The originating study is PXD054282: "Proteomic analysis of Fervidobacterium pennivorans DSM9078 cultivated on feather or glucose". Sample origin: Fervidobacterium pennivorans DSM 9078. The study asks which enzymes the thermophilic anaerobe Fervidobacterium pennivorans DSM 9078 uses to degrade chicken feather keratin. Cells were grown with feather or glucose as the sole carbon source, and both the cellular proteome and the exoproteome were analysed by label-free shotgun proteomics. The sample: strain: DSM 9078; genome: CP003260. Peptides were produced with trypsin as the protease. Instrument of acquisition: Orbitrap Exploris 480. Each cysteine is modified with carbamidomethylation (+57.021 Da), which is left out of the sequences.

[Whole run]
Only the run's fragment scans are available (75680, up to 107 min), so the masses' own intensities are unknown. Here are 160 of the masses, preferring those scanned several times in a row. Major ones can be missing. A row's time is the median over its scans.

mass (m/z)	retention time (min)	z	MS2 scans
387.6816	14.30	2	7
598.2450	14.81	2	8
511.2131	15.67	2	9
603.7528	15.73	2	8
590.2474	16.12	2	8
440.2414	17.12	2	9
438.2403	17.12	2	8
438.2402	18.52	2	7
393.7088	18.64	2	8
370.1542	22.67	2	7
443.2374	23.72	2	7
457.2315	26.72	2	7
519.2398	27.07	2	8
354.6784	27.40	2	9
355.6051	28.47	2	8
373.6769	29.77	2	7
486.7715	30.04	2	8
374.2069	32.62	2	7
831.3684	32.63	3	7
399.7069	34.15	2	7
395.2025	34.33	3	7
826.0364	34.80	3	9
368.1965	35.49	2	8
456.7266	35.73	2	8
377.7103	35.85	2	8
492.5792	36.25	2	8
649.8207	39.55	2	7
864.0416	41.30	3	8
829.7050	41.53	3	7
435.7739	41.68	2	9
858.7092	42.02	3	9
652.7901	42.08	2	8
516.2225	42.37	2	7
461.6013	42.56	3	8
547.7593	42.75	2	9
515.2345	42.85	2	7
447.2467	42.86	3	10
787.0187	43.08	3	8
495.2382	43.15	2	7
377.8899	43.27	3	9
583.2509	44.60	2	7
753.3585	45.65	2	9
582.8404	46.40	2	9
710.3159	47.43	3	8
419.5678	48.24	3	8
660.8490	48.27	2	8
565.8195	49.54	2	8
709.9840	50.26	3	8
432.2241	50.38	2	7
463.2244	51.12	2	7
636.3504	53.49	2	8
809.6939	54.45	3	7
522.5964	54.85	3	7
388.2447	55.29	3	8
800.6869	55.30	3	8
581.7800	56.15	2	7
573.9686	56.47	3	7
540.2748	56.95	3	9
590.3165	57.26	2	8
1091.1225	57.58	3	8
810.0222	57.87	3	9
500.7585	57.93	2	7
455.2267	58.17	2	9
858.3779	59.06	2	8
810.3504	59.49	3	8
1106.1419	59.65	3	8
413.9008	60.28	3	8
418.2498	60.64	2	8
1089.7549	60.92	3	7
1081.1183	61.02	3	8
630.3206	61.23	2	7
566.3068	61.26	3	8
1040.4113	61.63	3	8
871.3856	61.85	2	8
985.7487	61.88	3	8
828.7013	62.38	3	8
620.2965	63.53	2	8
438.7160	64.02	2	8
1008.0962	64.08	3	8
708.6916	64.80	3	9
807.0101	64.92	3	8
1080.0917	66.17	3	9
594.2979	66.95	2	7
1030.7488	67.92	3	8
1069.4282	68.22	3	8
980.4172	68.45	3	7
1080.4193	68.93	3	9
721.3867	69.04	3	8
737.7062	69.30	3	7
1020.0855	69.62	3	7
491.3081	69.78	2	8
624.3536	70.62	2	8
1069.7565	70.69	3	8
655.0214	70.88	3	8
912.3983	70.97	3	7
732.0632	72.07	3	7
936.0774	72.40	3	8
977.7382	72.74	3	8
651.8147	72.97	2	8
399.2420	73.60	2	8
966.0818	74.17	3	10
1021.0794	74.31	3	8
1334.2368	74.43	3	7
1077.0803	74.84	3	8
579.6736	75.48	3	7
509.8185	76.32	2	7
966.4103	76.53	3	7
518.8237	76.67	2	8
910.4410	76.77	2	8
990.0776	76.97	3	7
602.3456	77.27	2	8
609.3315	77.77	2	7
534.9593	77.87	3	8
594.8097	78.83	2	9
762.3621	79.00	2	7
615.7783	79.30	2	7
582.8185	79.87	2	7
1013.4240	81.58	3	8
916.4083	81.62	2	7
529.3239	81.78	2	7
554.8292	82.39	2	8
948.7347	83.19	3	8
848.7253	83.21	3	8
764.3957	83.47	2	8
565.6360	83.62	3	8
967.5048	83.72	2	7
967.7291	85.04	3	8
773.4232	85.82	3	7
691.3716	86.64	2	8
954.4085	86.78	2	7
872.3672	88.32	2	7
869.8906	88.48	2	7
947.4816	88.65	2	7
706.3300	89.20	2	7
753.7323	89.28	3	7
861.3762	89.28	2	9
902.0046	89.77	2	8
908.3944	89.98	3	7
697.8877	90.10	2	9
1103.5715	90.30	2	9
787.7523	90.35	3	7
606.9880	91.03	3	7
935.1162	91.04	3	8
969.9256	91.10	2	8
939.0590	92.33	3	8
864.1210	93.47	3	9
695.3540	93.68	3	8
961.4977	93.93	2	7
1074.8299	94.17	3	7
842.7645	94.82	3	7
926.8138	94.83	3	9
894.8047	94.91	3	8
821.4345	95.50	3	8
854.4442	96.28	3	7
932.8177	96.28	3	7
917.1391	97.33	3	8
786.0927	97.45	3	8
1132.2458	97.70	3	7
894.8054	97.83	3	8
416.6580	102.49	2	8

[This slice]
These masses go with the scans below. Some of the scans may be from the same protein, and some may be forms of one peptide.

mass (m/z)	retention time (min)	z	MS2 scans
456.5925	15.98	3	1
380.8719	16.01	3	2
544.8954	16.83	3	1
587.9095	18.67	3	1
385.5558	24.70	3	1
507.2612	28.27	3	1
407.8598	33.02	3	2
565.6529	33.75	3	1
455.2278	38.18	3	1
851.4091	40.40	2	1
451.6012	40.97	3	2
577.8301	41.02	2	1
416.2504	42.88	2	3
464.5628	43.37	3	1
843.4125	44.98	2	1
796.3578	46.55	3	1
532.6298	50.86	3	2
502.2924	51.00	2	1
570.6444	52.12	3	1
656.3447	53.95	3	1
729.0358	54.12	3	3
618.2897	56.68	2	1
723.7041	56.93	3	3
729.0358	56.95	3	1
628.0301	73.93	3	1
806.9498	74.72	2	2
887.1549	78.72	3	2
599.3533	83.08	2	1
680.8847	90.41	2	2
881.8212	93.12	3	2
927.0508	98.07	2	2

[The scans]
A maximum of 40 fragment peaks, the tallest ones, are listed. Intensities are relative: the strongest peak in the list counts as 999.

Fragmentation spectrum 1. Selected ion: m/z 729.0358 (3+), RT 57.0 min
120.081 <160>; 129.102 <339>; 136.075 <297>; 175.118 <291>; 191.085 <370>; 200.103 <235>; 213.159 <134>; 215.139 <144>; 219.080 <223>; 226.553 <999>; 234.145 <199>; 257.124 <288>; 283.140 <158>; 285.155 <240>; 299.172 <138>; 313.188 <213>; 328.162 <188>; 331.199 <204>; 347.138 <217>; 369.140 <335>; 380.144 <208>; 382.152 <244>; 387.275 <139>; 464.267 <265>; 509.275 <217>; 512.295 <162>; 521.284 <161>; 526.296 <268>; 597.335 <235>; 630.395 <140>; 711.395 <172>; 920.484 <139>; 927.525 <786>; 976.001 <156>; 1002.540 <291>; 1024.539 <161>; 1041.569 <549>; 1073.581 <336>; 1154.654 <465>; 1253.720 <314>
Peptide: M(ox)AQENGADVVINPAEKDLVR (fairly confident, 90%)
Explained peaks: 175.118 (y(1)); 191.085 (a(2)); 219.080 (b(2)); 283.140 (b(3)-CH4SO); 347.138 (b(3)); 387.275 (y(3)); 464.267 (y(8)++); 521.284 (y(9)++); 630.395 (y(5)); 927.525 (y(8)); 1024.539 (y(9)-NH3); 1041.569 (y(9)); 1154.654 (y(10)); 1253.720 (y(11))

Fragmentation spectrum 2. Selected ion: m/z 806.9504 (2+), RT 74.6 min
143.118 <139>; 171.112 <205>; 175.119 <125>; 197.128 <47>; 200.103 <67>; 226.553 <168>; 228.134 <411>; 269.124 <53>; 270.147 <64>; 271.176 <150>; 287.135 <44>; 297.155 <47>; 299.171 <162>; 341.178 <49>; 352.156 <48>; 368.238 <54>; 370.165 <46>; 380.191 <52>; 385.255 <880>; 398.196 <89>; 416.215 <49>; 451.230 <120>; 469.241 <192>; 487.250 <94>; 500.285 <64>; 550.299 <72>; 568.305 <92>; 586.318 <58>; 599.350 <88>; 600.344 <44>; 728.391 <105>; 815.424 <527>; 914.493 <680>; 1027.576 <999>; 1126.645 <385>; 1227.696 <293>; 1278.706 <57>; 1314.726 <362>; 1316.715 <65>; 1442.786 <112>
Peptide: VAGASTVIVSEVDPLR (confident, 99%)
Explained peaks: 143.118 (a(2)); 171.112 (b(2)); 175.119 (y(1)); 200.103 (int AGA); 228.134 (b(3)); 271.176 (y(2)-NH3); 287.135 (int AGAS); 299.171 (b(4)); 385.255 (y(3)); 469.241 (b(6)-H2O); 487.250 (b(6)); 500.285 (y(4)); 568.305 (b(7)-H2O); 586.318 (b(7)); 599.350 (y(5)); 728.391 (y(6)); 815.424 (y(7)); 914.493 (y(8)); 1027.576 (y(9)); 1126.645 (y(10)); 1227.696 (y(11)); 1314.726 (y(12)); 1442.786 (y(14))

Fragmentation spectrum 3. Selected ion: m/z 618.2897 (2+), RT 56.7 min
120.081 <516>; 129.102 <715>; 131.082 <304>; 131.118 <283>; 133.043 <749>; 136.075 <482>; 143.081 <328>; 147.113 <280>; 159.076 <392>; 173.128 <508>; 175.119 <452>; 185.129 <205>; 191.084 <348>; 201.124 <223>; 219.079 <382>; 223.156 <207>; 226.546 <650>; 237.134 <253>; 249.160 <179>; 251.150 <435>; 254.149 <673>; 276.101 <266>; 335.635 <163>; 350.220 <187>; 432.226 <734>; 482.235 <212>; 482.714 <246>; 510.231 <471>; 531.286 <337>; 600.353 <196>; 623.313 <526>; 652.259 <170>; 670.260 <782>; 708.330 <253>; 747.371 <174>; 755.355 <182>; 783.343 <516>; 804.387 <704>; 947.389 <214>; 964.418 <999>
Peptide: ASICGTDVHIY (confident, 99%)
Explained peaks: 131.082 (a(2)); 133.043 (imm(C(cam))); 136.075 (imm(Y)); 159.076 (b(2)); 254.149 (b(3)-H2O); 350.220 (int VHI); 432.226 (y(3)); 482.714 (y(8)++); 531.286 (y(4)); 747.371 (y(6)); 804.387 (y(7)); 964.418 (y(8))

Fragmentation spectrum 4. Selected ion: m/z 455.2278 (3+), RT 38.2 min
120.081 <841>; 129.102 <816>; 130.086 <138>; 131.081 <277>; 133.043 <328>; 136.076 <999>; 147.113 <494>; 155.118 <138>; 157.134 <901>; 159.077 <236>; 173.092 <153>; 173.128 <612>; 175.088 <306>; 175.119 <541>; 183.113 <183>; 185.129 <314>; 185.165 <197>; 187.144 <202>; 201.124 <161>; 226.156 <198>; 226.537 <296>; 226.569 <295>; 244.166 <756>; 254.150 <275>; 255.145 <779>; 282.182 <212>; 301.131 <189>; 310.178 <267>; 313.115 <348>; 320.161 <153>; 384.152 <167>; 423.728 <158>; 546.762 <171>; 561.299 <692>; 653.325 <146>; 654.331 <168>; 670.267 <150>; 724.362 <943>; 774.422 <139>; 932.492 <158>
Relative to scan 3, the neutral mass is about 128.10 Da heavier. Recurring here: that scan's b(2). Moved by the same mass, divided by the ion's charge: scan 3's y(7) to 932.492 (y(8) here), y(8)++ to 546.762 (y(9)++ here).
Peptide: ASICGTDVHIYK (confident, 99%)
Explained peaks: 129.102 (y(1)-H2O); 130.086 (y(1)-NH3); 131.081 (a(2)); 133.043 (imm(C(cam))); 136.076 (imm(Y)); 147.113 (y(1)); 159.077 (b(2)); 244.166 (a(3)); 254.150 (b(3)-H2O); 310.178 (y(2)); 546.762 (y(9)++); 774.422 (y(6)); 932.492 (y(8))

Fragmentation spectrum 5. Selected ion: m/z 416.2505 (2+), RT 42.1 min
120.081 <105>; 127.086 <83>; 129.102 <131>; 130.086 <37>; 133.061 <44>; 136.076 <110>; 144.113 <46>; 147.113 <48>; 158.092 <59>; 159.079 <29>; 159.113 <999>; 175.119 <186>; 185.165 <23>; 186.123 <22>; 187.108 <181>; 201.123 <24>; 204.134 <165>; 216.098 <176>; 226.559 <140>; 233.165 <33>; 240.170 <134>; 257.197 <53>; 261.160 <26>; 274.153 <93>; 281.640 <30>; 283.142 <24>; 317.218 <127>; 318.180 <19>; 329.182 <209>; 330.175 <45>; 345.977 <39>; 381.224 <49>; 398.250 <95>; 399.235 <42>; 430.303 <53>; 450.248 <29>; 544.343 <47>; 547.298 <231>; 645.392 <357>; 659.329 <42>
Peptide: SVTNLLGK (confident, 99%)
Explained peaks: 129.102 (y(1)-H2O); 130.086 (y(1)-NH3); 147.113 (y(1)); 159.113 (a(2)); 186.123 (y(2)-H2O); 187.108 (b(2)); 201.123 (int VT); 204.134 (y(2)); 216.098 (int TN); 317.218 (y(3)); 329.182 (int TNL); 430.303 (y(4)); 544.343 (y(5)); 645.392 (y(6))

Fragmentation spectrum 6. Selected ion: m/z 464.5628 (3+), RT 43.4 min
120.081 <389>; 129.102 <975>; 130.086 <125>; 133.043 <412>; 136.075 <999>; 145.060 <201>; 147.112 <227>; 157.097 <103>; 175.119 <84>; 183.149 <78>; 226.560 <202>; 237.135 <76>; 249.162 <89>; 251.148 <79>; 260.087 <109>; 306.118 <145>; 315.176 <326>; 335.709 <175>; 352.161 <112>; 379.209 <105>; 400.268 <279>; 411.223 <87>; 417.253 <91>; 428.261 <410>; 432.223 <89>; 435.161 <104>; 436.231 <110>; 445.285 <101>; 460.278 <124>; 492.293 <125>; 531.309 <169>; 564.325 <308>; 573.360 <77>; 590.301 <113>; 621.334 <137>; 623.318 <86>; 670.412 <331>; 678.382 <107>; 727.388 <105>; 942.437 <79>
Peptide: RASICGTDVHIY (tentative, 50%); else other (tentative, 50%)
Explained peaks: 133.043 (imm(C(cam))); 136.075 (imm(Y)); 315.176 (b(3)); 352.161 (int DVH); 400.268 (a(4)); 428.261 (b(4)); 432.223 (y(3)); 942.437 (b(9)-H2O)

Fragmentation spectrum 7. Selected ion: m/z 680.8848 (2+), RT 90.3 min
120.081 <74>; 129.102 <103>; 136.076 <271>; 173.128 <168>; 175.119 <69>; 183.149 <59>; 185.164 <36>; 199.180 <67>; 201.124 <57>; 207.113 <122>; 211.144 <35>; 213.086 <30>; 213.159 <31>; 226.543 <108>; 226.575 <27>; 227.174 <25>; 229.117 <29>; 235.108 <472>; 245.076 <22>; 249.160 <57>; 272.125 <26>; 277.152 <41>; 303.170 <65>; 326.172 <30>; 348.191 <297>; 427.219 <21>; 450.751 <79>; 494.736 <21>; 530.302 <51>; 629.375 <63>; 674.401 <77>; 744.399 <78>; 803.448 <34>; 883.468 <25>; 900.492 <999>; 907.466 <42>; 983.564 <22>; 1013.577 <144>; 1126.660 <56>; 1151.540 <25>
Peptide: YAIIPETVLWR (confident, 99%)
Explained peaks: 136.076 (imm(Y)); 173.128 (int TV-CO); 175.119 (y(1)); 183.149 (int IP-CO); 185.164 (int VL-CO); 199.180 (int II-CO); 201.124 (int TV); 207.113 (a(2)); 211.144 (int IP); 213.159 (int VL); 227.174 (int II); 235.108 (b(2)); 348.191 (b(3)); 427.219 (int PETV); 450.751 (y(7)++); 674.401 (y(5)); 883.468 (y(7)-NH3); 900.492 (y(7)); 1013.577 (y(8)); 1126.660 (y(9))

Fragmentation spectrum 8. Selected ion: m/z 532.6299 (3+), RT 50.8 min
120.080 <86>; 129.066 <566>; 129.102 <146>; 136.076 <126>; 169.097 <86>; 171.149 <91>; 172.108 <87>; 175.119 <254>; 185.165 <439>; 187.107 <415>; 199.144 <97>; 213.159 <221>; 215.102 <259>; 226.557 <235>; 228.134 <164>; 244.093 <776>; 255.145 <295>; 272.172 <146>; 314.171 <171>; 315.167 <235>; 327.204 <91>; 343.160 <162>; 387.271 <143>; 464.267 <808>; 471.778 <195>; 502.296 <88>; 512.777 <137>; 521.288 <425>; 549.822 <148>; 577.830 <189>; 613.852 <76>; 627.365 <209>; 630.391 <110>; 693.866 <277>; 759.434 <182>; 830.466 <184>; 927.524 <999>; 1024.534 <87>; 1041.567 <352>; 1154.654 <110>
Against scan 1, the neutral mass is about 589.22 Da lighter. The peaks in common include scan 1's y(1), y(3), y(5), y(8), y(8)++, y(9), y(9)++ and y(10).
Peptide: GADVVINPAEKDLVR (confident, 99%)
Explained peaks: 129.066 (b(2)); 169.097 (int PA); 171.149 (int VV-CO); 175.119 (y(1)); 185.165 (int VI-CO); 187.107 (int DV-CO); 199.144 (int VV); 213.159 (int VI); 215.102 (int DV); 228.134 (int IN); 244.093 (b(3)); 314.171 (int DVV); 315.167 (a(4)); 327.204 (int VIN); 343.160 (b(4)); 387.271 (y(3)); 464.267 (y(8)++); 502.296 (y(4)); 512.777 (y(9)-NH3++); 521.288 (y(9)++); 577.830 (y(10)++); 627.365 (y(11)++); 630.391 (y(5)); 759.434 (y(6)); 830.466 (y(7)); 927.524 (y(8)); 1024.534 (y(9)-NH3); 1041.567 (y(9)); 1154.654 (y(10))

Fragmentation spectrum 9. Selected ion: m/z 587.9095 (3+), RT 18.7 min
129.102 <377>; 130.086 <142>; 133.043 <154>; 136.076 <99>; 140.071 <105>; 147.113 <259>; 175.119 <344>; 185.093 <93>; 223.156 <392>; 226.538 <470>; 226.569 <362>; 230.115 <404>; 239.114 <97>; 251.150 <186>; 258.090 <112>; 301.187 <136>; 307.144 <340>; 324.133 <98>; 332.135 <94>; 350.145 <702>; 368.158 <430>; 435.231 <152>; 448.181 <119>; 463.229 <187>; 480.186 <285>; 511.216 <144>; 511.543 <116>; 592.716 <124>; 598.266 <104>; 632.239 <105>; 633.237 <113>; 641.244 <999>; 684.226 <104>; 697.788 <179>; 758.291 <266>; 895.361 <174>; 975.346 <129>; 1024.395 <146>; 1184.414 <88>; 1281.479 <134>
Peptide: ETHIPCEHCYQCK (confident, 99%)
Explained peaks: 129.102 (y(1)-H2O); 130.086 (y(1)-NH3); 133.043 (imm(C(cam))); 136.076 (imm(Y)); 147.113 (y(1)); 223.156 (int HI-CO); 239.114 (int TH); 251.150 (int HI); 258.090 (int PC); 307.144 (y(2)); 350.145 (b(3)-H2O); 368.158 (b(3)); 448.181 (y(6)++); 463.229 (b(4)-H2O); 511.216 (y(11)+++); 592.716 (y(8)++); 598.266 (y(4)); 632.239 (y(9)-H2O++); 641.244 (y(9)++); 684.226 (int PCEHC); 697.788 (y(10)++); 758.291 (y(5)); 895.361 (y(6)); 1024.395 (y(7)); 1184.414 (y(8)); 1281.479 (y(9))

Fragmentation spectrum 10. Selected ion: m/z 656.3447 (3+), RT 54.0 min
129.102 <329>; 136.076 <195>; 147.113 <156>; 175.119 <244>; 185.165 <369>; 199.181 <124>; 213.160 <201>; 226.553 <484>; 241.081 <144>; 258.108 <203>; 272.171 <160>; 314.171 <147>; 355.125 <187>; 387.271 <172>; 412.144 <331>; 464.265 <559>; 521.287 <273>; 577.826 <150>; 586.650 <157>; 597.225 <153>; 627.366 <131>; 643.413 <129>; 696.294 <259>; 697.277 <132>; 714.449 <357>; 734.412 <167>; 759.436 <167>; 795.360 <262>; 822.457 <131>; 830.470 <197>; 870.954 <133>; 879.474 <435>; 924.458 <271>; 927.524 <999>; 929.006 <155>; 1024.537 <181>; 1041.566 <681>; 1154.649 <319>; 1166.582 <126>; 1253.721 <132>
Relative to scan 8, the neutral mass is about 371.14 Da heavier. Shared peaks include that scan's y(7), y(8), y(8)++, y(9), y(9)++, y(10), y(10)++ and y(11)++.
Peptide: QENGADVVINPAEKDLVR (confident, 99%)
Explained peaks: 175.119 (y(1)); 185.165 (int VI-CO); 213.160 (int VI); 241.081 (b(2)-NH3); 258.108 (b(2)); 314.171 (int DVV); 355.125 (b(3)-NH3); 387.271 (y(3)); 412.144 (b(4)-NH3); 464.265 (y(8)++); 521.287 (y(9)++); 577.826 (y(10)++); 597.225 (b(6)-H2O); 627.366 (y(11)++); 696.294 (b(7)-H2O); 697.277 (b(7)-NH3); 734.412 (y(13)++); 759.436 (y(6)); 795.360 (b(8)-H2O); 830.470 (y(7)); 927.524 (y(8)); 1024.537 (y(9)-NH3); 1041.566 (y(9)); 1154.649 (y(10)); 1253.721 (y(11))

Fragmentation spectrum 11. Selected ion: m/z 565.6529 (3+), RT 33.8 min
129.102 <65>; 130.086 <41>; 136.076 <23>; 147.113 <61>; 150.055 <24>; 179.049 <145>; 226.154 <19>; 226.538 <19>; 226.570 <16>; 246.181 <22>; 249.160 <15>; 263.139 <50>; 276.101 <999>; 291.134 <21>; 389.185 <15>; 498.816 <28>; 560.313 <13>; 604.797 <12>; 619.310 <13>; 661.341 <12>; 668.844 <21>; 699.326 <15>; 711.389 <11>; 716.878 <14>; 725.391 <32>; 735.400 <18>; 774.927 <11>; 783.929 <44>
Peptide: KPTQEDLGPRDVLVK (confident, 99%)
Explained peaks: 129.102 (y(1)-H2O); 130.086 (y(1)-NH3); 147.113 (y(1)); 226.154 (b(2)); 246.181 (y(2)); 498.816 (y(9)++); 619.310 (b(11)++); 668.844 (b(12)++); 699.326 (b(6)); 716.878 (b(13)-NH3++); 725.391 (b(13)++); 735.400 (y(13)++); 774.927 (b(14)++); 783.929 (y(14)++)

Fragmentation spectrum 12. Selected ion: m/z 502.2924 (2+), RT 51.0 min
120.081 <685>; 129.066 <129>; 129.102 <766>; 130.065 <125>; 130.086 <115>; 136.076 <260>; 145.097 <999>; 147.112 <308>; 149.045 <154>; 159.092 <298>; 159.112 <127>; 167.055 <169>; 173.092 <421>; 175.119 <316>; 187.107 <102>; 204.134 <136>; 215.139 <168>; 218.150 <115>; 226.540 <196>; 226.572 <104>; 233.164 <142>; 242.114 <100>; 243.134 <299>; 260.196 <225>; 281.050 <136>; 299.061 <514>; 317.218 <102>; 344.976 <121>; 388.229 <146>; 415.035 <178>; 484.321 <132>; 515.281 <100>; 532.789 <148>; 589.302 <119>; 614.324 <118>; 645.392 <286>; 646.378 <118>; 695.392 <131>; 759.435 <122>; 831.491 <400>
Compared with scan 5, this peptide measures about 172.08 Da heavier. Recurring here: scan 5's y(1), y(2), y(3) and y(6).
Peptide: TASVTNLLGK (confident, 99%)
Explained peaks: 129.102 (y(1)-H2O); 130.086 (y(1)-NH3); 145.097 (a(2)); 147.112 (y(1)); 173.092 (b(2)); 187.107 (y(2)-NH3); 204.134 (y(2)); 242.114 (b(3)-H2O); 317.218 (y(3)); 645.392 (y(6)); 831.491 (y(8))

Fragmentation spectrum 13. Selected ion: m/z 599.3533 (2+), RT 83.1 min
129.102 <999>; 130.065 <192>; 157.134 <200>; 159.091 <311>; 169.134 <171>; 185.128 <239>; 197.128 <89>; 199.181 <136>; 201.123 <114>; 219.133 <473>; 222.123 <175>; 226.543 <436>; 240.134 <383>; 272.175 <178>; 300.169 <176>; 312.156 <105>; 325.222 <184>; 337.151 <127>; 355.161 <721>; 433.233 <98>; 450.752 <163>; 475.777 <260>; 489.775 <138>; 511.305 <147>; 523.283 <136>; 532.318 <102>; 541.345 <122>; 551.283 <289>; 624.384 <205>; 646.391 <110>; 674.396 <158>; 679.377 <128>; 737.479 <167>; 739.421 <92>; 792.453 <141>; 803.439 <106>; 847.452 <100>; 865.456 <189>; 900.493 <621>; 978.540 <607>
Relative to scan 7, this peptide measures about 163.06 Da lighter. The peaks in common include that scan's y(5), y(7) and y(7)++. Shifted by that mass: that scan's b(3) to 185.128 (b(2) here).
Peptide: AIIPETVLWR (leaning, 80%); else other (doubtful, 20%)
Explained peaks: 157.134 (a(2)); 159.091 (imm(W)); 185.128 (b(2)); 450.752 (y(7)++); 674.396 (y(5)); 803.439 (y(6)); 900.493 (y(7))

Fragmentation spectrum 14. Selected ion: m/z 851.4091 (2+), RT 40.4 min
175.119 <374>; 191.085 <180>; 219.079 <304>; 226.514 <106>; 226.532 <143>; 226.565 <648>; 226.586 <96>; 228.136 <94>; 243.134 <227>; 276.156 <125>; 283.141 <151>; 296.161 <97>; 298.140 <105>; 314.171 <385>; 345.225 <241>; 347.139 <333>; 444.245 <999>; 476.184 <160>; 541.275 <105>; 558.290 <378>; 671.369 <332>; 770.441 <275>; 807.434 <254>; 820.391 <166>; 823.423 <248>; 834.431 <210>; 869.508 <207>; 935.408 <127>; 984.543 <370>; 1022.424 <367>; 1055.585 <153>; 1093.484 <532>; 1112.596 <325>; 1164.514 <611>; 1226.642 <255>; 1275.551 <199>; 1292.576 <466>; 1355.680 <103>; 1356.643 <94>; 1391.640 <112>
Against scan 1, this peptide measures about 483.28 Da lighter. The peaks in common include that scan's b(2) and b(3). Shifted by that mass: scan 1's y(8) to 444.245 (y(4) here), y(9) to 558.290 (y(5) here), y(10) to 671.369 (y(6) here), y(11) to 770.441 (y(7) here).
Peptide: M(ox)AQENGADVVINPAEK (confident, 99%)
Explained peaks: 191.085 (a(2)); 219.079 (b(2)); 228.136 (int IN); 276.156 (y(2)); 283.141 (b(3)-CH4SO); 298.140 (int PAE); 314.171 (int DVV); 347.139 (b(3)); 444.245 (y(4)); 476.184 (b(4)); 558.290 (y(5)); 671.369 (y(6)); 770.441 (y(7)); 869.508 (y(8)); 984.543 (y(9)); 1055.585 (y(10)); 1112.596 (y(11)); 1226.642 (y(12)); 1355.680 (y(13))

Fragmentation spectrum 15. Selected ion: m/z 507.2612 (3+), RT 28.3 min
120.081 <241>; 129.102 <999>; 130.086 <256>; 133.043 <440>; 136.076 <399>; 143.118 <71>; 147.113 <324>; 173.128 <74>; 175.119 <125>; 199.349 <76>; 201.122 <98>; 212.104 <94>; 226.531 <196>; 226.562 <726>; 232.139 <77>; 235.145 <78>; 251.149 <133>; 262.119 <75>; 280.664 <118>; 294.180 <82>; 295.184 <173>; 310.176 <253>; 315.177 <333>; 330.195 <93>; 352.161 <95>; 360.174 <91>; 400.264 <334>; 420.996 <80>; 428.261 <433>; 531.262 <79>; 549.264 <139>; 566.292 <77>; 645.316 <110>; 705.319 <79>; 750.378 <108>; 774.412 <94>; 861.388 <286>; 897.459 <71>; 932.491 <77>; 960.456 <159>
Relative to scan 4, this peptide measures about 156.10 Da heavier. Recurring here: scan 4's y(1), y(2), y(6) and y(8). Moved by the same mass: scan 4's b(2) to 315.177 (b(3) here).
Peptide: RASICGTDVHIYK (confident, 99%)
Explained peaks: 129.102 (y(1)-H2O); 130.086 (y(1)-NH3); 133.043 (imm(C(cam))); 136.076 (imm(Y)); 147.113 (y(1)); 280.664 (y(4)++); 310.176 (y(2)); 315.177 (b(3)); 330.195 (y(5)++); 352.161 (int DVH); 400.264 (a(4)); 428.261 (b(4)); 549.264 (b(10)++); 645.316 (b(6)); 774.412 (y(6)); 861.388 (b(8)); 932.491 (y(8)); 960.456 (b(9))

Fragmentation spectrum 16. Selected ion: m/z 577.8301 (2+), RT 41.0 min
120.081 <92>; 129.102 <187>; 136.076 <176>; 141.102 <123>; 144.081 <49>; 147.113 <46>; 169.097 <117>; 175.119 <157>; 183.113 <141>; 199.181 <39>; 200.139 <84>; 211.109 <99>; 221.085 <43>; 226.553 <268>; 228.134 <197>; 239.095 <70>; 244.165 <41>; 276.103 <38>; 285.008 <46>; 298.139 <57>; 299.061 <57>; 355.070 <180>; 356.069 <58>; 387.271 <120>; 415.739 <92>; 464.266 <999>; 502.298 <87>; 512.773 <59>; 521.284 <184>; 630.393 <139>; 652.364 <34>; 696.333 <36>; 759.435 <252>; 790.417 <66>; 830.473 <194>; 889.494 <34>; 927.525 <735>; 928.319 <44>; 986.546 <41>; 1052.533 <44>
Compared with scan 8, the neutral mass is about 441.22 Da lighter. The peaks in common include scan 8's y(3), y(4), y(5), y(6), y(7), y(8), y(8)++ and y(9)++.
Peptide: INPAEKDLVR (confident, 99%)
Explained peaks: 141.102 (int PA-CO); 169.097 (int PA); 175.119 (y(1)); 200.139 (a(2)); 211.109 (b(2)-NH3); 228.134 (b(2)); 298.139 (int PAE); 387.271 (y(3)); 415.739 (y(7)++); 464.266 (y(8)++); 502.298 (y(4)); 512.773 (y(9)-NH3++); 521.284 (y(9)++); 630.393 (y(5)); 759.435 (y(6)); 830.473 (y(7)); 927.525 (y(8))

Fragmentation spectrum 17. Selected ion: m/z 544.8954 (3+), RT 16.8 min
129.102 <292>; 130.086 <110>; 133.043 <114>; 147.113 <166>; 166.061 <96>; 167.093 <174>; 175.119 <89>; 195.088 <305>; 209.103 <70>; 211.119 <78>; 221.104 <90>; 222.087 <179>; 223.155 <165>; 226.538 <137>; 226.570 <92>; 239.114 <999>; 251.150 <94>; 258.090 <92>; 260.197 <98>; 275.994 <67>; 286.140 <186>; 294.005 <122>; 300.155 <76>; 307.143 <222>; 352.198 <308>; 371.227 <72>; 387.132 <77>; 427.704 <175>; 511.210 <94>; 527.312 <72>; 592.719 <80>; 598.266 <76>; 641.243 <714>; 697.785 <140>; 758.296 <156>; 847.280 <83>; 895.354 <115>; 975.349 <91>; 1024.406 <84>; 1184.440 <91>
Compared with scan 9, the neutral mass is about 129.04 Da lighter. The peaks in common include scan 9's y(4), y(5), y(6), y(7), y(8)++, y(9)++, y(10)++ and y(11)+++. Shifted by that mass: that scan's b(3) to 239.114 (b(2) here).
Peptide: THIPCEHCYQCK (confident, 99%)
Explained peaks: 129.102 (y(1)-H2O); 130.086 (y(1)-NH3); 133.043 (imm(C(cam))); 147.113 (y(1)); 211.119 (a(2)); 221.104 (b(2)-H2O); 223.155 (int HI-CO); 239.114 (b(2)); 251.150 (int HI); 258.090 (int PC); 307.143 (y(2)); 352.198 (b(3)); 387.132 (int PCE); 511.210 (y(11)+++); 592.719 (y(8)++); 598.266 (y(4)); 641.243 (y(9)++); 697.785 (y(10)++); 758.296 (y(5)); 895.354 (y(6)); 1024.406 (y(7))

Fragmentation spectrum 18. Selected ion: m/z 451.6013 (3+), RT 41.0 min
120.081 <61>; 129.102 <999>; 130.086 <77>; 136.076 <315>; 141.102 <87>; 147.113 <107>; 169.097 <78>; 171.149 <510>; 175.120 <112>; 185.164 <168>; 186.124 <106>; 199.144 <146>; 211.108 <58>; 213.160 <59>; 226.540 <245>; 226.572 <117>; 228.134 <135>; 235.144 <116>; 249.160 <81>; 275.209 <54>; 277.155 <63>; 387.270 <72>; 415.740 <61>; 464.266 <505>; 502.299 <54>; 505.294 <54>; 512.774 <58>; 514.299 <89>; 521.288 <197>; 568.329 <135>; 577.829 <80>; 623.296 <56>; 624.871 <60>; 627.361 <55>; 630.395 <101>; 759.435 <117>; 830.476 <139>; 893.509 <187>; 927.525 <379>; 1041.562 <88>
Relative to scan 16, the neutral mass is about 198.14 Da heavier. The peaks in common include that scan's y(4), y(5), y(6), y(7), y(7)++, y(8), y(8)++ and y(9)++.
Peptide: VVINPAEKDLVR (confident, 99%)
Explained peaks: 141.102 (int PA-CO); 169.097 (int PA); 171.149 (a(2)); 175.120 (y(1)); 185.164 (int VI-CO); 199.144 (b(2)); 213.160 (int VI); 228.134 (int IN); 387.270 (y(3)); 415.740 (y(7)++); 464.266 (y(8)++); 502.299 (y(4)); 512.774 (y(9)-NH3++); 521.288 (y(9)++); 577.829 (y(10)++); 627.361 (y(11)++); 630.395 (y(5)); 759.435 (y(6)); 830.476 (y(7)); 927.525 (y(8)); 1041.562 (y(9))

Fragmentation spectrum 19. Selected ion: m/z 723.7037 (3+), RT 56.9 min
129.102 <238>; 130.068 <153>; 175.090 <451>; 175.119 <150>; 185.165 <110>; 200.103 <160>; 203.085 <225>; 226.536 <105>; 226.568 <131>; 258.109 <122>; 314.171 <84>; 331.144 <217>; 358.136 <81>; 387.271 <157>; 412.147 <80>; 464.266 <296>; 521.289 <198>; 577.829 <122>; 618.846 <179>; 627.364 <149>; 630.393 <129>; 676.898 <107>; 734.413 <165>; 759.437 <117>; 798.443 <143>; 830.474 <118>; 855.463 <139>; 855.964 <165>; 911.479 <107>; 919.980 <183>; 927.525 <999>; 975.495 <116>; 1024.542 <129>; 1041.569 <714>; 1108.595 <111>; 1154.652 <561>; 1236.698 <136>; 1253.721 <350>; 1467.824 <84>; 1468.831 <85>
Against scan 1, this peptide measures about 16.00 Da lighter. The peaks in common include scan 1's y(3), y(5), y(8), y(8)++, y(9), y(9)++, y(10) and y(11). Shifted by that mass: scan 1's b(2) to 203.085, b(3) to 331.144.
Peptide: MAQENGADVVINPAEKDLVR (confident, 99%)
Explained peaks: 175.090 (a(2)); 175.119 (y(1)); 200.103 (int AQ); 203.085 (b(2)); 258.109 (int QE); 314.171 (int DVV); 331.144 (b(3)); 358.136 (int NGAD); 387.271 (y(3)); 464.266 (y(8)++); 521.289 (y(9)++); 577.829 (y(10)++); 618.846 (y(11)-NH3++); 627.364 (y(11)++); 630.393 (y(5)); 676.898 (y(12)++); 734.413 (y(13)++); 759.437 (y(6)); 798.443 (y(15)++); 830.474 (y(7)); 855.463 (y(16)++); 855.964 (y(16)++ 13C); 911.479 (y(17)-NH3++); 919.980 (y(17)++); 927.525 (y(8)); 975.495 (y(18)-NH3++); 1024.542 (y(9)-NH3); 1041.569 (y(9)); 1154.652 (y(10)); 1236.698 (y(11)-NH3); 1253.721 (y(11)); 1467.824 (y(13)); 1468.831 (y(13) 13C)

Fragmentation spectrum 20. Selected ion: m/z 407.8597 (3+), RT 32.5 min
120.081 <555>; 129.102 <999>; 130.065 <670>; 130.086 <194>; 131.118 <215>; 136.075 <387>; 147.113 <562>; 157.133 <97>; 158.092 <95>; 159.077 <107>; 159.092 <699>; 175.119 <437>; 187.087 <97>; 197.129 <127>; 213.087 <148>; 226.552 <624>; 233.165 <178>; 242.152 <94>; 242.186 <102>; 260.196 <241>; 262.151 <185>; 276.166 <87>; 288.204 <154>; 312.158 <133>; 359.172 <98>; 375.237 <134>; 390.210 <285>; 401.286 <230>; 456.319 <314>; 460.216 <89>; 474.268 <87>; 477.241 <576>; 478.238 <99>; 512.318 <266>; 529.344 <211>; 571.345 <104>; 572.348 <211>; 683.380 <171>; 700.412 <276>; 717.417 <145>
Peptide: KWDEWSQSR (confident, 99%)
Explained peaks: 158.092 (b(2)++); 159.092 (imm(W)); 175.119 (y(1)); 262.151 (y(2)); 390.210 (y(3)); 460.216 (y(4)-NH3); 477.241 (y(4))

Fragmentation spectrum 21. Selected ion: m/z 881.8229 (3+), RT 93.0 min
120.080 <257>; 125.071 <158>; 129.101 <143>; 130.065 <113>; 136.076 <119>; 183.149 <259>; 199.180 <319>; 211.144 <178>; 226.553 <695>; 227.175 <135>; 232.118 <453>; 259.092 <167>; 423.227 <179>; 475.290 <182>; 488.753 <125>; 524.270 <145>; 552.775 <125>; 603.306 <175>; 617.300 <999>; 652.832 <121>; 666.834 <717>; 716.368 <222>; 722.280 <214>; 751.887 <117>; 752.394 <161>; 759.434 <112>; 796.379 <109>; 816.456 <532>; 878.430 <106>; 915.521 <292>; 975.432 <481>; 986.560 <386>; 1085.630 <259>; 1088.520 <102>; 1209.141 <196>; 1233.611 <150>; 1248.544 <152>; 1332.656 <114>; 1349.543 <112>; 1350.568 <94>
Peptide: IIPPLITGHEMAGEVVAVGNAVTQVK (fairly confident, 90%)
Explained peaks: 129.101 (y(1)-H2O); 199.180 (a(2)); 227.175 (b(2)); 475.290 (y(4)); 759.434 (y(7)); 816.456 (y(8)); 915.521 (y(9)); 986.560 (y(10)); 1085.630 (y(11)); 1209.141 (y(24)++)

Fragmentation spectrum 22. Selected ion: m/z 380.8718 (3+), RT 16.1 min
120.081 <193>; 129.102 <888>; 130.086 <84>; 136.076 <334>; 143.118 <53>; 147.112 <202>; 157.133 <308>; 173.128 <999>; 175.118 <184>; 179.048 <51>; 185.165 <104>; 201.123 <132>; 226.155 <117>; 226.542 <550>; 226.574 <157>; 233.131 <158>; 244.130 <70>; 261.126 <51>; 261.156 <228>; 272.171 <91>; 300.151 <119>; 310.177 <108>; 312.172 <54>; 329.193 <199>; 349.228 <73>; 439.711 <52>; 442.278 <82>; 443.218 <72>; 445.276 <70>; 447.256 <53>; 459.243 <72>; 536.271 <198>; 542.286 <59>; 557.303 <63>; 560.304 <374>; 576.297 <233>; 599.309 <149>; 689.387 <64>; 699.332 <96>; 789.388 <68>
Peptide: KPTQEDLGPR (fairly confident, 90%)
Explained peaks: 175.118 (y(1)); 226.155 (b(2)); 272.171 (y(2)); 310.177 (b(3)-NH3); 329.193 (y(3)); 442.278 (y(4)); 557.303 (y(5)); 699.332 (b(6))

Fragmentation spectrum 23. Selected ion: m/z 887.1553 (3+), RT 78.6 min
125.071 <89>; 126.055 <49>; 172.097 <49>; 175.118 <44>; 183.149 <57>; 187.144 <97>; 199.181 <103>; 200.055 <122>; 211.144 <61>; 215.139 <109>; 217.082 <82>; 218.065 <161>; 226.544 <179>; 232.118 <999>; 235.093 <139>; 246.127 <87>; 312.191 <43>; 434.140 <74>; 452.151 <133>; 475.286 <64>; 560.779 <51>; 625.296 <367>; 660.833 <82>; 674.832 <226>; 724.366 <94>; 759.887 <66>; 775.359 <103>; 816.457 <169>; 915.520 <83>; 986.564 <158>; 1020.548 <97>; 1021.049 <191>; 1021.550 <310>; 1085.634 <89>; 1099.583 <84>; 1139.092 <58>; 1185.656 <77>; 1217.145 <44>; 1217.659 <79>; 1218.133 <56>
Relative to scan 21, this peptide measures about 16.00 Da heavier. Shared peaks include that scan's y(4), y(8), y(9), y(10) and y(11). Moved by the same mass, divided by the ion's charge: scan 21's y(24)++ to 1217.145.
Peptide: IIPPLITGHEM(ox)AGEVVAVGNAVTQVK (tentative, 60%); else other (tentative, 40%)
Explained peaks: 199.181 (a(2)); 475.286 (y(4)); 816.457 (y(8)); 915.520 (y(9)); 986.564 (y(10)); 1085.634 (y(11)); 1217.145 (y(24)++)

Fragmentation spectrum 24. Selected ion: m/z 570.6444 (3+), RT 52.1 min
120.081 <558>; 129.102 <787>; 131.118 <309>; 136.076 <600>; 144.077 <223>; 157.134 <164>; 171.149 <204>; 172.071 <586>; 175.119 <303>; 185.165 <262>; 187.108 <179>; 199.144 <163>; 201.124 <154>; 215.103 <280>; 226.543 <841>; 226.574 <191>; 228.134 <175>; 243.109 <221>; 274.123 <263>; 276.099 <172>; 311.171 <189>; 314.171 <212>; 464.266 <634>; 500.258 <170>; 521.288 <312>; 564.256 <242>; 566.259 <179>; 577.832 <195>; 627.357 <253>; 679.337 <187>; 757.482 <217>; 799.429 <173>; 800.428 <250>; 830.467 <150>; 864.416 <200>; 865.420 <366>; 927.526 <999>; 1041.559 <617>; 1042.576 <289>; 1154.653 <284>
Compared with scan 8, the neutral mass is about 114.04 Da heavier. The peaks in common include scan 8's y(7), y(8), y(8)++, y(9), y(9)++, y(10), y(10)++ and y(11)++. Shifted by that mass: scan 8's b(2) to 243.109 (b(3) here).
Peptide: NGADVVINPAEKDLVR (confident, 99%)
Explained peaks: 144.077 (a(2)); 172.071 (b(2)); 175.119 (y(1)); 243.109 (b(3)); 314.171 (int DVV); 464.266 (y(8)++); 521.288 (y(9)++); 577.832 (y(10)++); 627.357 (y(11)++); 830.467 (y(7)); 927.526 (y(8)); 1041.559 (y(9)); 1154.653 (y(10))

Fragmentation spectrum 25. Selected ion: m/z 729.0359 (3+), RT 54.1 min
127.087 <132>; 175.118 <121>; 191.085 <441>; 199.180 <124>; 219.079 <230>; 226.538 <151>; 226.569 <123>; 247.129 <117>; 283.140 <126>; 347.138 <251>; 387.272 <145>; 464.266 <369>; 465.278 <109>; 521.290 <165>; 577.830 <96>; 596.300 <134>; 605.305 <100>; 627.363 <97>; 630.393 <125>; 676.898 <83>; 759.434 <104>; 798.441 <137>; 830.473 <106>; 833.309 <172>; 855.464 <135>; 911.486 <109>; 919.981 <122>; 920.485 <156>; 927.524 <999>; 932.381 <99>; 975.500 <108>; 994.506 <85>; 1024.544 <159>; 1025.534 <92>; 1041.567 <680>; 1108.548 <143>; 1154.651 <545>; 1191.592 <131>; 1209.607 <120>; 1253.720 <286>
Same precursor as scan 1, but 3 min earlier. Recurring here: scan 1's y(3), y(5), y(8), y(8)++, y(9), y(9)++, y(10) and y(11).
Peptide: M(ox)AQENGADVVINPAEKDLVR (confident, 99%)
Explained peaks: 175.118 (y(1)); 191.085 (a(2)); 219.079 (b(2)); 283.140 (b(3)-CH4SO); 347.138 (b(3)); 387.272 (y(3)); 464.266 (y(8)++); 521.290 (y(9)++); 577.830 (y(10)++); 627.363 (y(11)++); 630.393 (y(5)); 676.898 (y(12)++); 759.434 (y(6)); 798.441 (y(15)++); 830.473 (y(7)); 833.309 (b(8)); 855.464 (y(16)++); 919.981 (y(17)++); 920.485 (y(17)++ 13C); 927.524 (y(8)); 932.381 (b(9)); 975.500 (y(18)-NH3++); 1024.544 (y(9)-NH3); 1041.567 (y(9)); 1154.651 (y(10)); 1253.720 (y(11))

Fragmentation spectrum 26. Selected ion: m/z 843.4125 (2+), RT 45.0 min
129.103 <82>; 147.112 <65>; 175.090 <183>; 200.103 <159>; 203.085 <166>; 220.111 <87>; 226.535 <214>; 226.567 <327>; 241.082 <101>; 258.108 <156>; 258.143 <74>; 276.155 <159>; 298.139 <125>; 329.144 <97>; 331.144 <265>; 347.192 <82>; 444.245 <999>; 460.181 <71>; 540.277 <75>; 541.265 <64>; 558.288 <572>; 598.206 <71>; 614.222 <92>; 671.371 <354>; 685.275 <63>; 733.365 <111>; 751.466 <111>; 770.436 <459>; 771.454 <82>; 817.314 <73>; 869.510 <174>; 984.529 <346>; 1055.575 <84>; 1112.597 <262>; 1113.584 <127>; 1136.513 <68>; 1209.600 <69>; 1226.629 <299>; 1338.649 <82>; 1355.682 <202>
Compared with scan 14, this peptide measures about 15.99 Da lighter. Recurring here: scan 14's y(6), y(7), y(8), y(9), y(10), y(11), y(12) and y(13). Moved by the same mass: scan 14's b(2) to 203.085, b(3) to 331.144, b(4) to 460.181.
Peptide: MAQENGADVVINPAEK (confident, 99%)
Explained peaks: 129.103 (y(1)-H2O); 147.112 (y(1)); 175.090 (a(2)); 200.103 (int AQ); 203.085 (b(2)); 258.108 (int QE); 258.143 (y(2)-H2O); 276.155 (y(2)); 298.139 (int PAE); 329.144 (int AQE); 331.144 (b(3)); 347.192 (y(3)); 444.245 (y(4)); 460.181 (b(4)); 540.277 (y(5)-H2O); 541.265 (y(5)-NH3); 558.288 (y(5)); 614.222 (b(6)-NH3); 671.371 (y(6)); 733.365 (y(14)-H2O++); 770.436 (y(7)); 817.314 (b(8)); 869.510 (y(8)); 984.529 (y(9)); 1055.575 (y(10)); 1112.597 (y(11)); 1209.600 (y(12)-NH3); 1226.629 (y(12)); 1338.649 (y(13)-NH3); 1355.682 (y(13))

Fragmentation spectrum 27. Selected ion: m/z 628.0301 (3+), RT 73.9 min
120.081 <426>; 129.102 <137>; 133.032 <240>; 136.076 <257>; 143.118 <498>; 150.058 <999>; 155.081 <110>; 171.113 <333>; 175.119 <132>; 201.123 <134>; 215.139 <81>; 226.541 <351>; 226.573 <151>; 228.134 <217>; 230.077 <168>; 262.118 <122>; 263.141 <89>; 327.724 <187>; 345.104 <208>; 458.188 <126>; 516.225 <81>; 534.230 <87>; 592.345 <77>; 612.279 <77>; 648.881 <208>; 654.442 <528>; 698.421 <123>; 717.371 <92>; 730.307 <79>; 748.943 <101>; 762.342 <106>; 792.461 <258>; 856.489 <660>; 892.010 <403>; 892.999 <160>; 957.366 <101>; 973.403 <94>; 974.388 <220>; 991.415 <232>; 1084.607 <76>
Compared with scan 2, this peptide measures about 269.18 Da heavier. The peaks in common include that scan's b(2), b(3) and y(1). Moved by the same mass: that scan's y(3) to 654.442 (y(5) here), y(7) to 1084.607 (y(9) here).
Peptide: VAGASTVIVSEVDPLRIR (confident, 99%)
Explained peaks: 143.118 (a(2)); 171.113 (b(2)); 175.119 (y(1)); 201.123 (int TV); 228.134 (b(3)); 327.724 (y(5)++); 592.345 (y(10)++); 648.881 (y(11)++); 654.442 (y(5)); 698.421 (y(12)++); 748.943 (y(13)++); 792.461 (y(14)++); 856.489 (y(16)++); 892.010 (y(17)++); 1084.607 (y(9))

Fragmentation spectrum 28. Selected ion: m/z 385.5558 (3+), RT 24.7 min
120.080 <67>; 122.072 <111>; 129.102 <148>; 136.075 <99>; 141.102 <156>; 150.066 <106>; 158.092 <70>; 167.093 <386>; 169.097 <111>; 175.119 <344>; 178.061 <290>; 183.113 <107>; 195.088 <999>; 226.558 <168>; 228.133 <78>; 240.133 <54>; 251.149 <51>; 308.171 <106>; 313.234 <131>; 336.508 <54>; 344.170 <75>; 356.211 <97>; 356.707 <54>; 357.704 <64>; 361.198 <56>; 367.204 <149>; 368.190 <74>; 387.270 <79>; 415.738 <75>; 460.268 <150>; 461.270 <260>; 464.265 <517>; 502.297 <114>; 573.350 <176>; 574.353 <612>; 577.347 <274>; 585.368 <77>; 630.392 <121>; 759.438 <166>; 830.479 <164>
Same neutral mass as scan 16, in a different charge state, but 16 min earlier. Shared peaks include that scan's y(1), y(3), y(4), y(5), y(6), y(7), y(7)++ and y(8)++.
Peptide: INPAEKDLVR (confident, 99%)
Explained peaks: 158.092 (y(1)-NH3); 175.119 (y(1)); 228.133 (b(2)); 387.270 (y(3)); 415.738 (y(7)++); 464.265 (y(8)++); 502.297 (y(4)); 630.392 (y(5)); 759.438 (y(6)); 830.479 (y(7))

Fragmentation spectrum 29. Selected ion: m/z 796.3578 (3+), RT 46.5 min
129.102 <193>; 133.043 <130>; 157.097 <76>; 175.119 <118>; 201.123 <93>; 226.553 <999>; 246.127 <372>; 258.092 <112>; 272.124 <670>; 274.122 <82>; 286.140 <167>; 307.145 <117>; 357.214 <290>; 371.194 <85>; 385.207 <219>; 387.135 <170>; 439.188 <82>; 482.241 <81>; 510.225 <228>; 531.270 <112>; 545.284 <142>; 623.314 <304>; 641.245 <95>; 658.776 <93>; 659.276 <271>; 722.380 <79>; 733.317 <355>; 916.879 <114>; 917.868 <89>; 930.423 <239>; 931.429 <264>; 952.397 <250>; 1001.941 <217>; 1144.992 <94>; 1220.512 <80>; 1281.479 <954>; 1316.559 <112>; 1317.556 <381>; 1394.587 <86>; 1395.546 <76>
Against scan 9, this peptide measures about 625.34 Da heavier. The peaks in common include scan 9's y(2), y(9) and y(9)++.
Peptide: VGDLVAAETHIPCEHCYQCK (fairly confident, 90%)
Explained peaks: 129.102 (a(2)); 133.043 (imm(C(cam))); 157.097 (b(2)); 272.124 (b(3)); 286.140 (int GDL); 307.145 (y(2)); 357.214 (a(4)); 371.194 (int VAAE); 385.207 (b(4)); 387.135 (int PCE); 641.245 (y(9)++); 916.879 (y(14)++); 952.397 (y(15)++); 1001.941 (y(16)++); 1281.479 (y(9))

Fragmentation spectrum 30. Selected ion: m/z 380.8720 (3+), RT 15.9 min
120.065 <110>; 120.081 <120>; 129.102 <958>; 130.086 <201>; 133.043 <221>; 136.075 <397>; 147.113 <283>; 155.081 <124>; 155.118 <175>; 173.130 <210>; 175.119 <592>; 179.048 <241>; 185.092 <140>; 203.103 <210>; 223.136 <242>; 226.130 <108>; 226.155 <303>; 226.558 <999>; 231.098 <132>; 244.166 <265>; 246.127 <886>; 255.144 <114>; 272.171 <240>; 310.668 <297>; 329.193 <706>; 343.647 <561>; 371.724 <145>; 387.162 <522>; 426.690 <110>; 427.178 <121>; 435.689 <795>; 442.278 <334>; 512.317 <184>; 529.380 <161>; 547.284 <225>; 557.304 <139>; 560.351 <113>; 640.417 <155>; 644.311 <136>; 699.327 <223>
The same precursor as scan 22 and at about the same time. Shared peaks include scan 22's b(2), b(6), y(1), y(2), y(3), y(4) and y(5).
Peptide: KPTQEDLGPR (confident, 99%)
Explained peaks: 175.119 (y(1)); 226.155 (b(2)); 255.144 (y(2)-NH3); 272.171 (y(2)); 329.193 (y(3)); 442.278 (y(4)); 557.304 (y(5)); 699.327 (b(6))

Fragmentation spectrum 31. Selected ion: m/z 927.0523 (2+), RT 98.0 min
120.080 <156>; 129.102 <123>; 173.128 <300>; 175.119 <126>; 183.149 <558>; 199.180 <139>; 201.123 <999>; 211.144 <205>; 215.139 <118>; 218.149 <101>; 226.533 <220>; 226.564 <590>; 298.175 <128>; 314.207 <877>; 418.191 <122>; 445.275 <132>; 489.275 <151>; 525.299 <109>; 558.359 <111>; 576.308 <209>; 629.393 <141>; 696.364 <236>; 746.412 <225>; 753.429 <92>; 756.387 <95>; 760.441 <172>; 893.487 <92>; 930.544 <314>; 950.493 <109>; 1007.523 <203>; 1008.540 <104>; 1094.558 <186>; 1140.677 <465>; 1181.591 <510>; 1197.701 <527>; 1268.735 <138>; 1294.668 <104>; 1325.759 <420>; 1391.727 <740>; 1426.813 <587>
Peptide: TVLITGAGPIGLMAIQVAK (confident, 99%)
Explained peaks: 129.102 (y(1)-H2O); 173.128 (a(2)); 183.149 (int PI-CO); 201.123 (b(2)); 211.144 (int PI); 215.139 (int IT); 218.149 (y(2)); 314.207 (b(3)); 445.275 (y(4)); 558.359 (y(5)); 629.393 (y(6)); 760.441 (y(7)); 930.544 (y(9)); 1140.677 (y(11)); 1197.701 (y(12)); 1268.735 (y(13)); 1325.759 (y(14)); 1426.813 (y(15))

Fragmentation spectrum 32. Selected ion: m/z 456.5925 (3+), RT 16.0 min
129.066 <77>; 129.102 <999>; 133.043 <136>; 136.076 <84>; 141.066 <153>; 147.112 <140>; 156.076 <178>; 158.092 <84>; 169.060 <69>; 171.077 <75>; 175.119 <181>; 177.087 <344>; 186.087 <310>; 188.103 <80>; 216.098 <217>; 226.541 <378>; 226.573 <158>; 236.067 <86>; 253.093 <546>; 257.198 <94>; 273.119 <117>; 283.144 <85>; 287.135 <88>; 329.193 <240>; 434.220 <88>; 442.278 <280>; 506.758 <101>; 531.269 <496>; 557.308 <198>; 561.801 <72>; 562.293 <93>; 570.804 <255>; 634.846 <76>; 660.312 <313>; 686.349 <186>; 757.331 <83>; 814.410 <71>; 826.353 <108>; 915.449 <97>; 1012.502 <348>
Relative to scan 30, the neutral mass is about 227.16 Da heavier. The peaks in common include scan 30's y(1), y(3), y(4) and y(5).
Peptide: VKKPTQEDLGPR (confident, 99%)
Explained peaks: 158.092 (y(1)-NH3); 175.119 (y(1)); 329.193 (y(3)); 442.278 (y(4)); 506.758 (y(9)++); 557.308 (y(5)); 561.801 (y(10)-H2O++); 562.293 (y(10)-NH3++); 570.804 (y(10)++); 634.846 (y(11)++); 686.349 (y(6)); 814.410 (y(7)); 915.449 (y(8)); 1012.502 (y(9))

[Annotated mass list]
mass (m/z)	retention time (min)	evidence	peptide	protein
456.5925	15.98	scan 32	VKKPTQEDLGPR	Theronine dehydrogenase-like Zn-dependent dehydrogenase (H9UDV2)
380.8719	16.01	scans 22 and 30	KPTQEDLGPR	Theronine dehydrogenase-like Zn-dependent dehydrogenase (H9UDV2)
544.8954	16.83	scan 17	THIPCEHCYQCK	Theronine dehydrogenase-like Zn-dependent dehydrogenase (H9UDV2)
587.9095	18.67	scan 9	ETHIPCEHCYQCK	Theronine dehydrogenase-like Zn-dependent dehydrogenase (H9UDV2)
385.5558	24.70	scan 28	INPAEKDLVR	Theronine dehydrogenase-like Zn-dependent dehydrogenase (H9UDV2)
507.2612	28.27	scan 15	RASICGTDVHIYK	Theronine dehydrogenase-like Zn-dependent dehydrogenase (H9UDV2)
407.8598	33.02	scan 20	KWDEWSQSR	Theronine dehydrogenase-like Zn-dependent dehydrogenase (H9UDV2)
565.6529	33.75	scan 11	KPTQEDLGPRDVLVK	Theronine dehydrogenase-like Zn-dependent dehydrogenase (H9UDV2)
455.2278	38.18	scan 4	ASICGTDVHIYK	Theronine dehydrogenase-like Zn-dependent dehydrogenase (H9UDV2)
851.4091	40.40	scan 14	M(ox)AQENGADVVINPAEK	Theronine dehydrogenase-like Zn-dependent dehydrogenase (H9UDV2)
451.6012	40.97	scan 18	VVINPAEKDLVR	Theronine dehydrogenase-like Zn-dependent dehydrogenase (H9UDV2)
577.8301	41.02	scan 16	INPAEKDLVR	Theronine dehydrogenase-like Zn-dependent dehydrogenase (H9UDV2)
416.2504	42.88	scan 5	SVTNLLGK	Theronine dehydrogenase-like Zn-dependent dehydrogenase (H9UDV2)
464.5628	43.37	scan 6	RASICGTDVHIY (only a guess)	Theronine dehydrogenase-like Zn-dependent dehydrogenase (H9UDV2), if the peptide is right
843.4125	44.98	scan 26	MAQENGADVVINPAEK	Theronine dehydrogenase-like Zn-dependent dehydrogenase (H9UDV2)
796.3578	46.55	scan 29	VGDLVAAETHIPCEHCYQCK	Theronine dehydrogenase-like Zn-dependent dehydrogenase (H9UDV2)
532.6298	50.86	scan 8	GADVVINPAEKDLVR	Theronine dehydrogenase-like Zn-dependent dehydrogenase (H9UDV2)
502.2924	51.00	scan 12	TASVTNLLGK	Theronine dehydrogenase-like Zn-dependent dehydrogenase (H9UDV2)
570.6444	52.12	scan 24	NGADVVINPAEKDLVR	Theronine dehydrogenase-like Zn-dependent dehydrogenase (H9UDV2)
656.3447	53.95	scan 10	QENGADVVINPAEKDLVR	Theronine dehydrogenase-like Zn-dependent dehydrogenase (H9UDV2)
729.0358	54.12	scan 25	M(ox)AQENGADVVINPAEKDLVR	Theronine dehydrogenase-like Zn-dependent dehydrogenase (H9UDV2)
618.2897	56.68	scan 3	ASICGTDVHIY	Theronine dehydrogenase-like Zn-dependent dehydrogenase (H9UDV2)
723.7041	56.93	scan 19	MAQENGADVVINPAEKDLVR	Theronine dehydrogenase-like Zn-dependent dehydrogenase (H9UDV2)
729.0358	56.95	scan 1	M(ox)AQENGADVVINPAEKDLVR	Theronine dehydrogenase-like Zn-dependent dehydrogenase (H9UDV2)
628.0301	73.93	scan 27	VAGASTVIVSEVDPLRIR	Theronine dehydrogenase-like Zn-dependent dehydrogenase (H9UDV2)
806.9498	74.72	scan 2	VAGASTVIVSEVDPLR	Theronine dehydrogenase-like Zn-dependent dehydrogenase (H9UDV2)
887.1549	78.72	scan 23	IIPPLITGHEM(ox)AGEVVAVGNAVTQVK (uncertain)	Theronine dehydrogenase-like Zn-dependent dehydrogenase (H9UDV2), if the peptide is right
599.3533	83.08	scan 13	AIIPETVLWR (uncertain)	Theronine dehydrogenase-like Zn-dependent dehydrogenase (H9UDV2), if the peptide is right
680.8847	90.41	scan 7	YAIIPETVLWR	Theronine dehydrogenase-like Zn-dependent dehydrogenase (H9UDV2)
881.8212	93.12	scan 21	IIPPLITGHEMAGEVVAVGNAVTQVK	Theronine dehydrogenase-like Zn-dependent dehydrogenase (H9UDV2)
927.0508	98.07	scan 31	TVLITGAGPIGLMAIQVAK	Theronine dehydrogenase-like Zn-dependent dehydrogenase (H9UDV2)

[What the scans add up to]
- Scans 1, 2, 3, 4, 5, 7, 8, 9, 10, 11, 12, 14, 15, 16, 17, 18, 19, 20, 21, 22, 24, 25, 26, 27, 28, 29, 30, 31 and 32: 24 peptides of Theronine dehydrogenase-like Zn-dependent dehydrogenase (Ferpe_1637, H9UDV2). These scans cover residues 27-43, 46-112, 136-146 and 168-234 of its 354 residues. Scans 6, 13 and 23 may belong here too.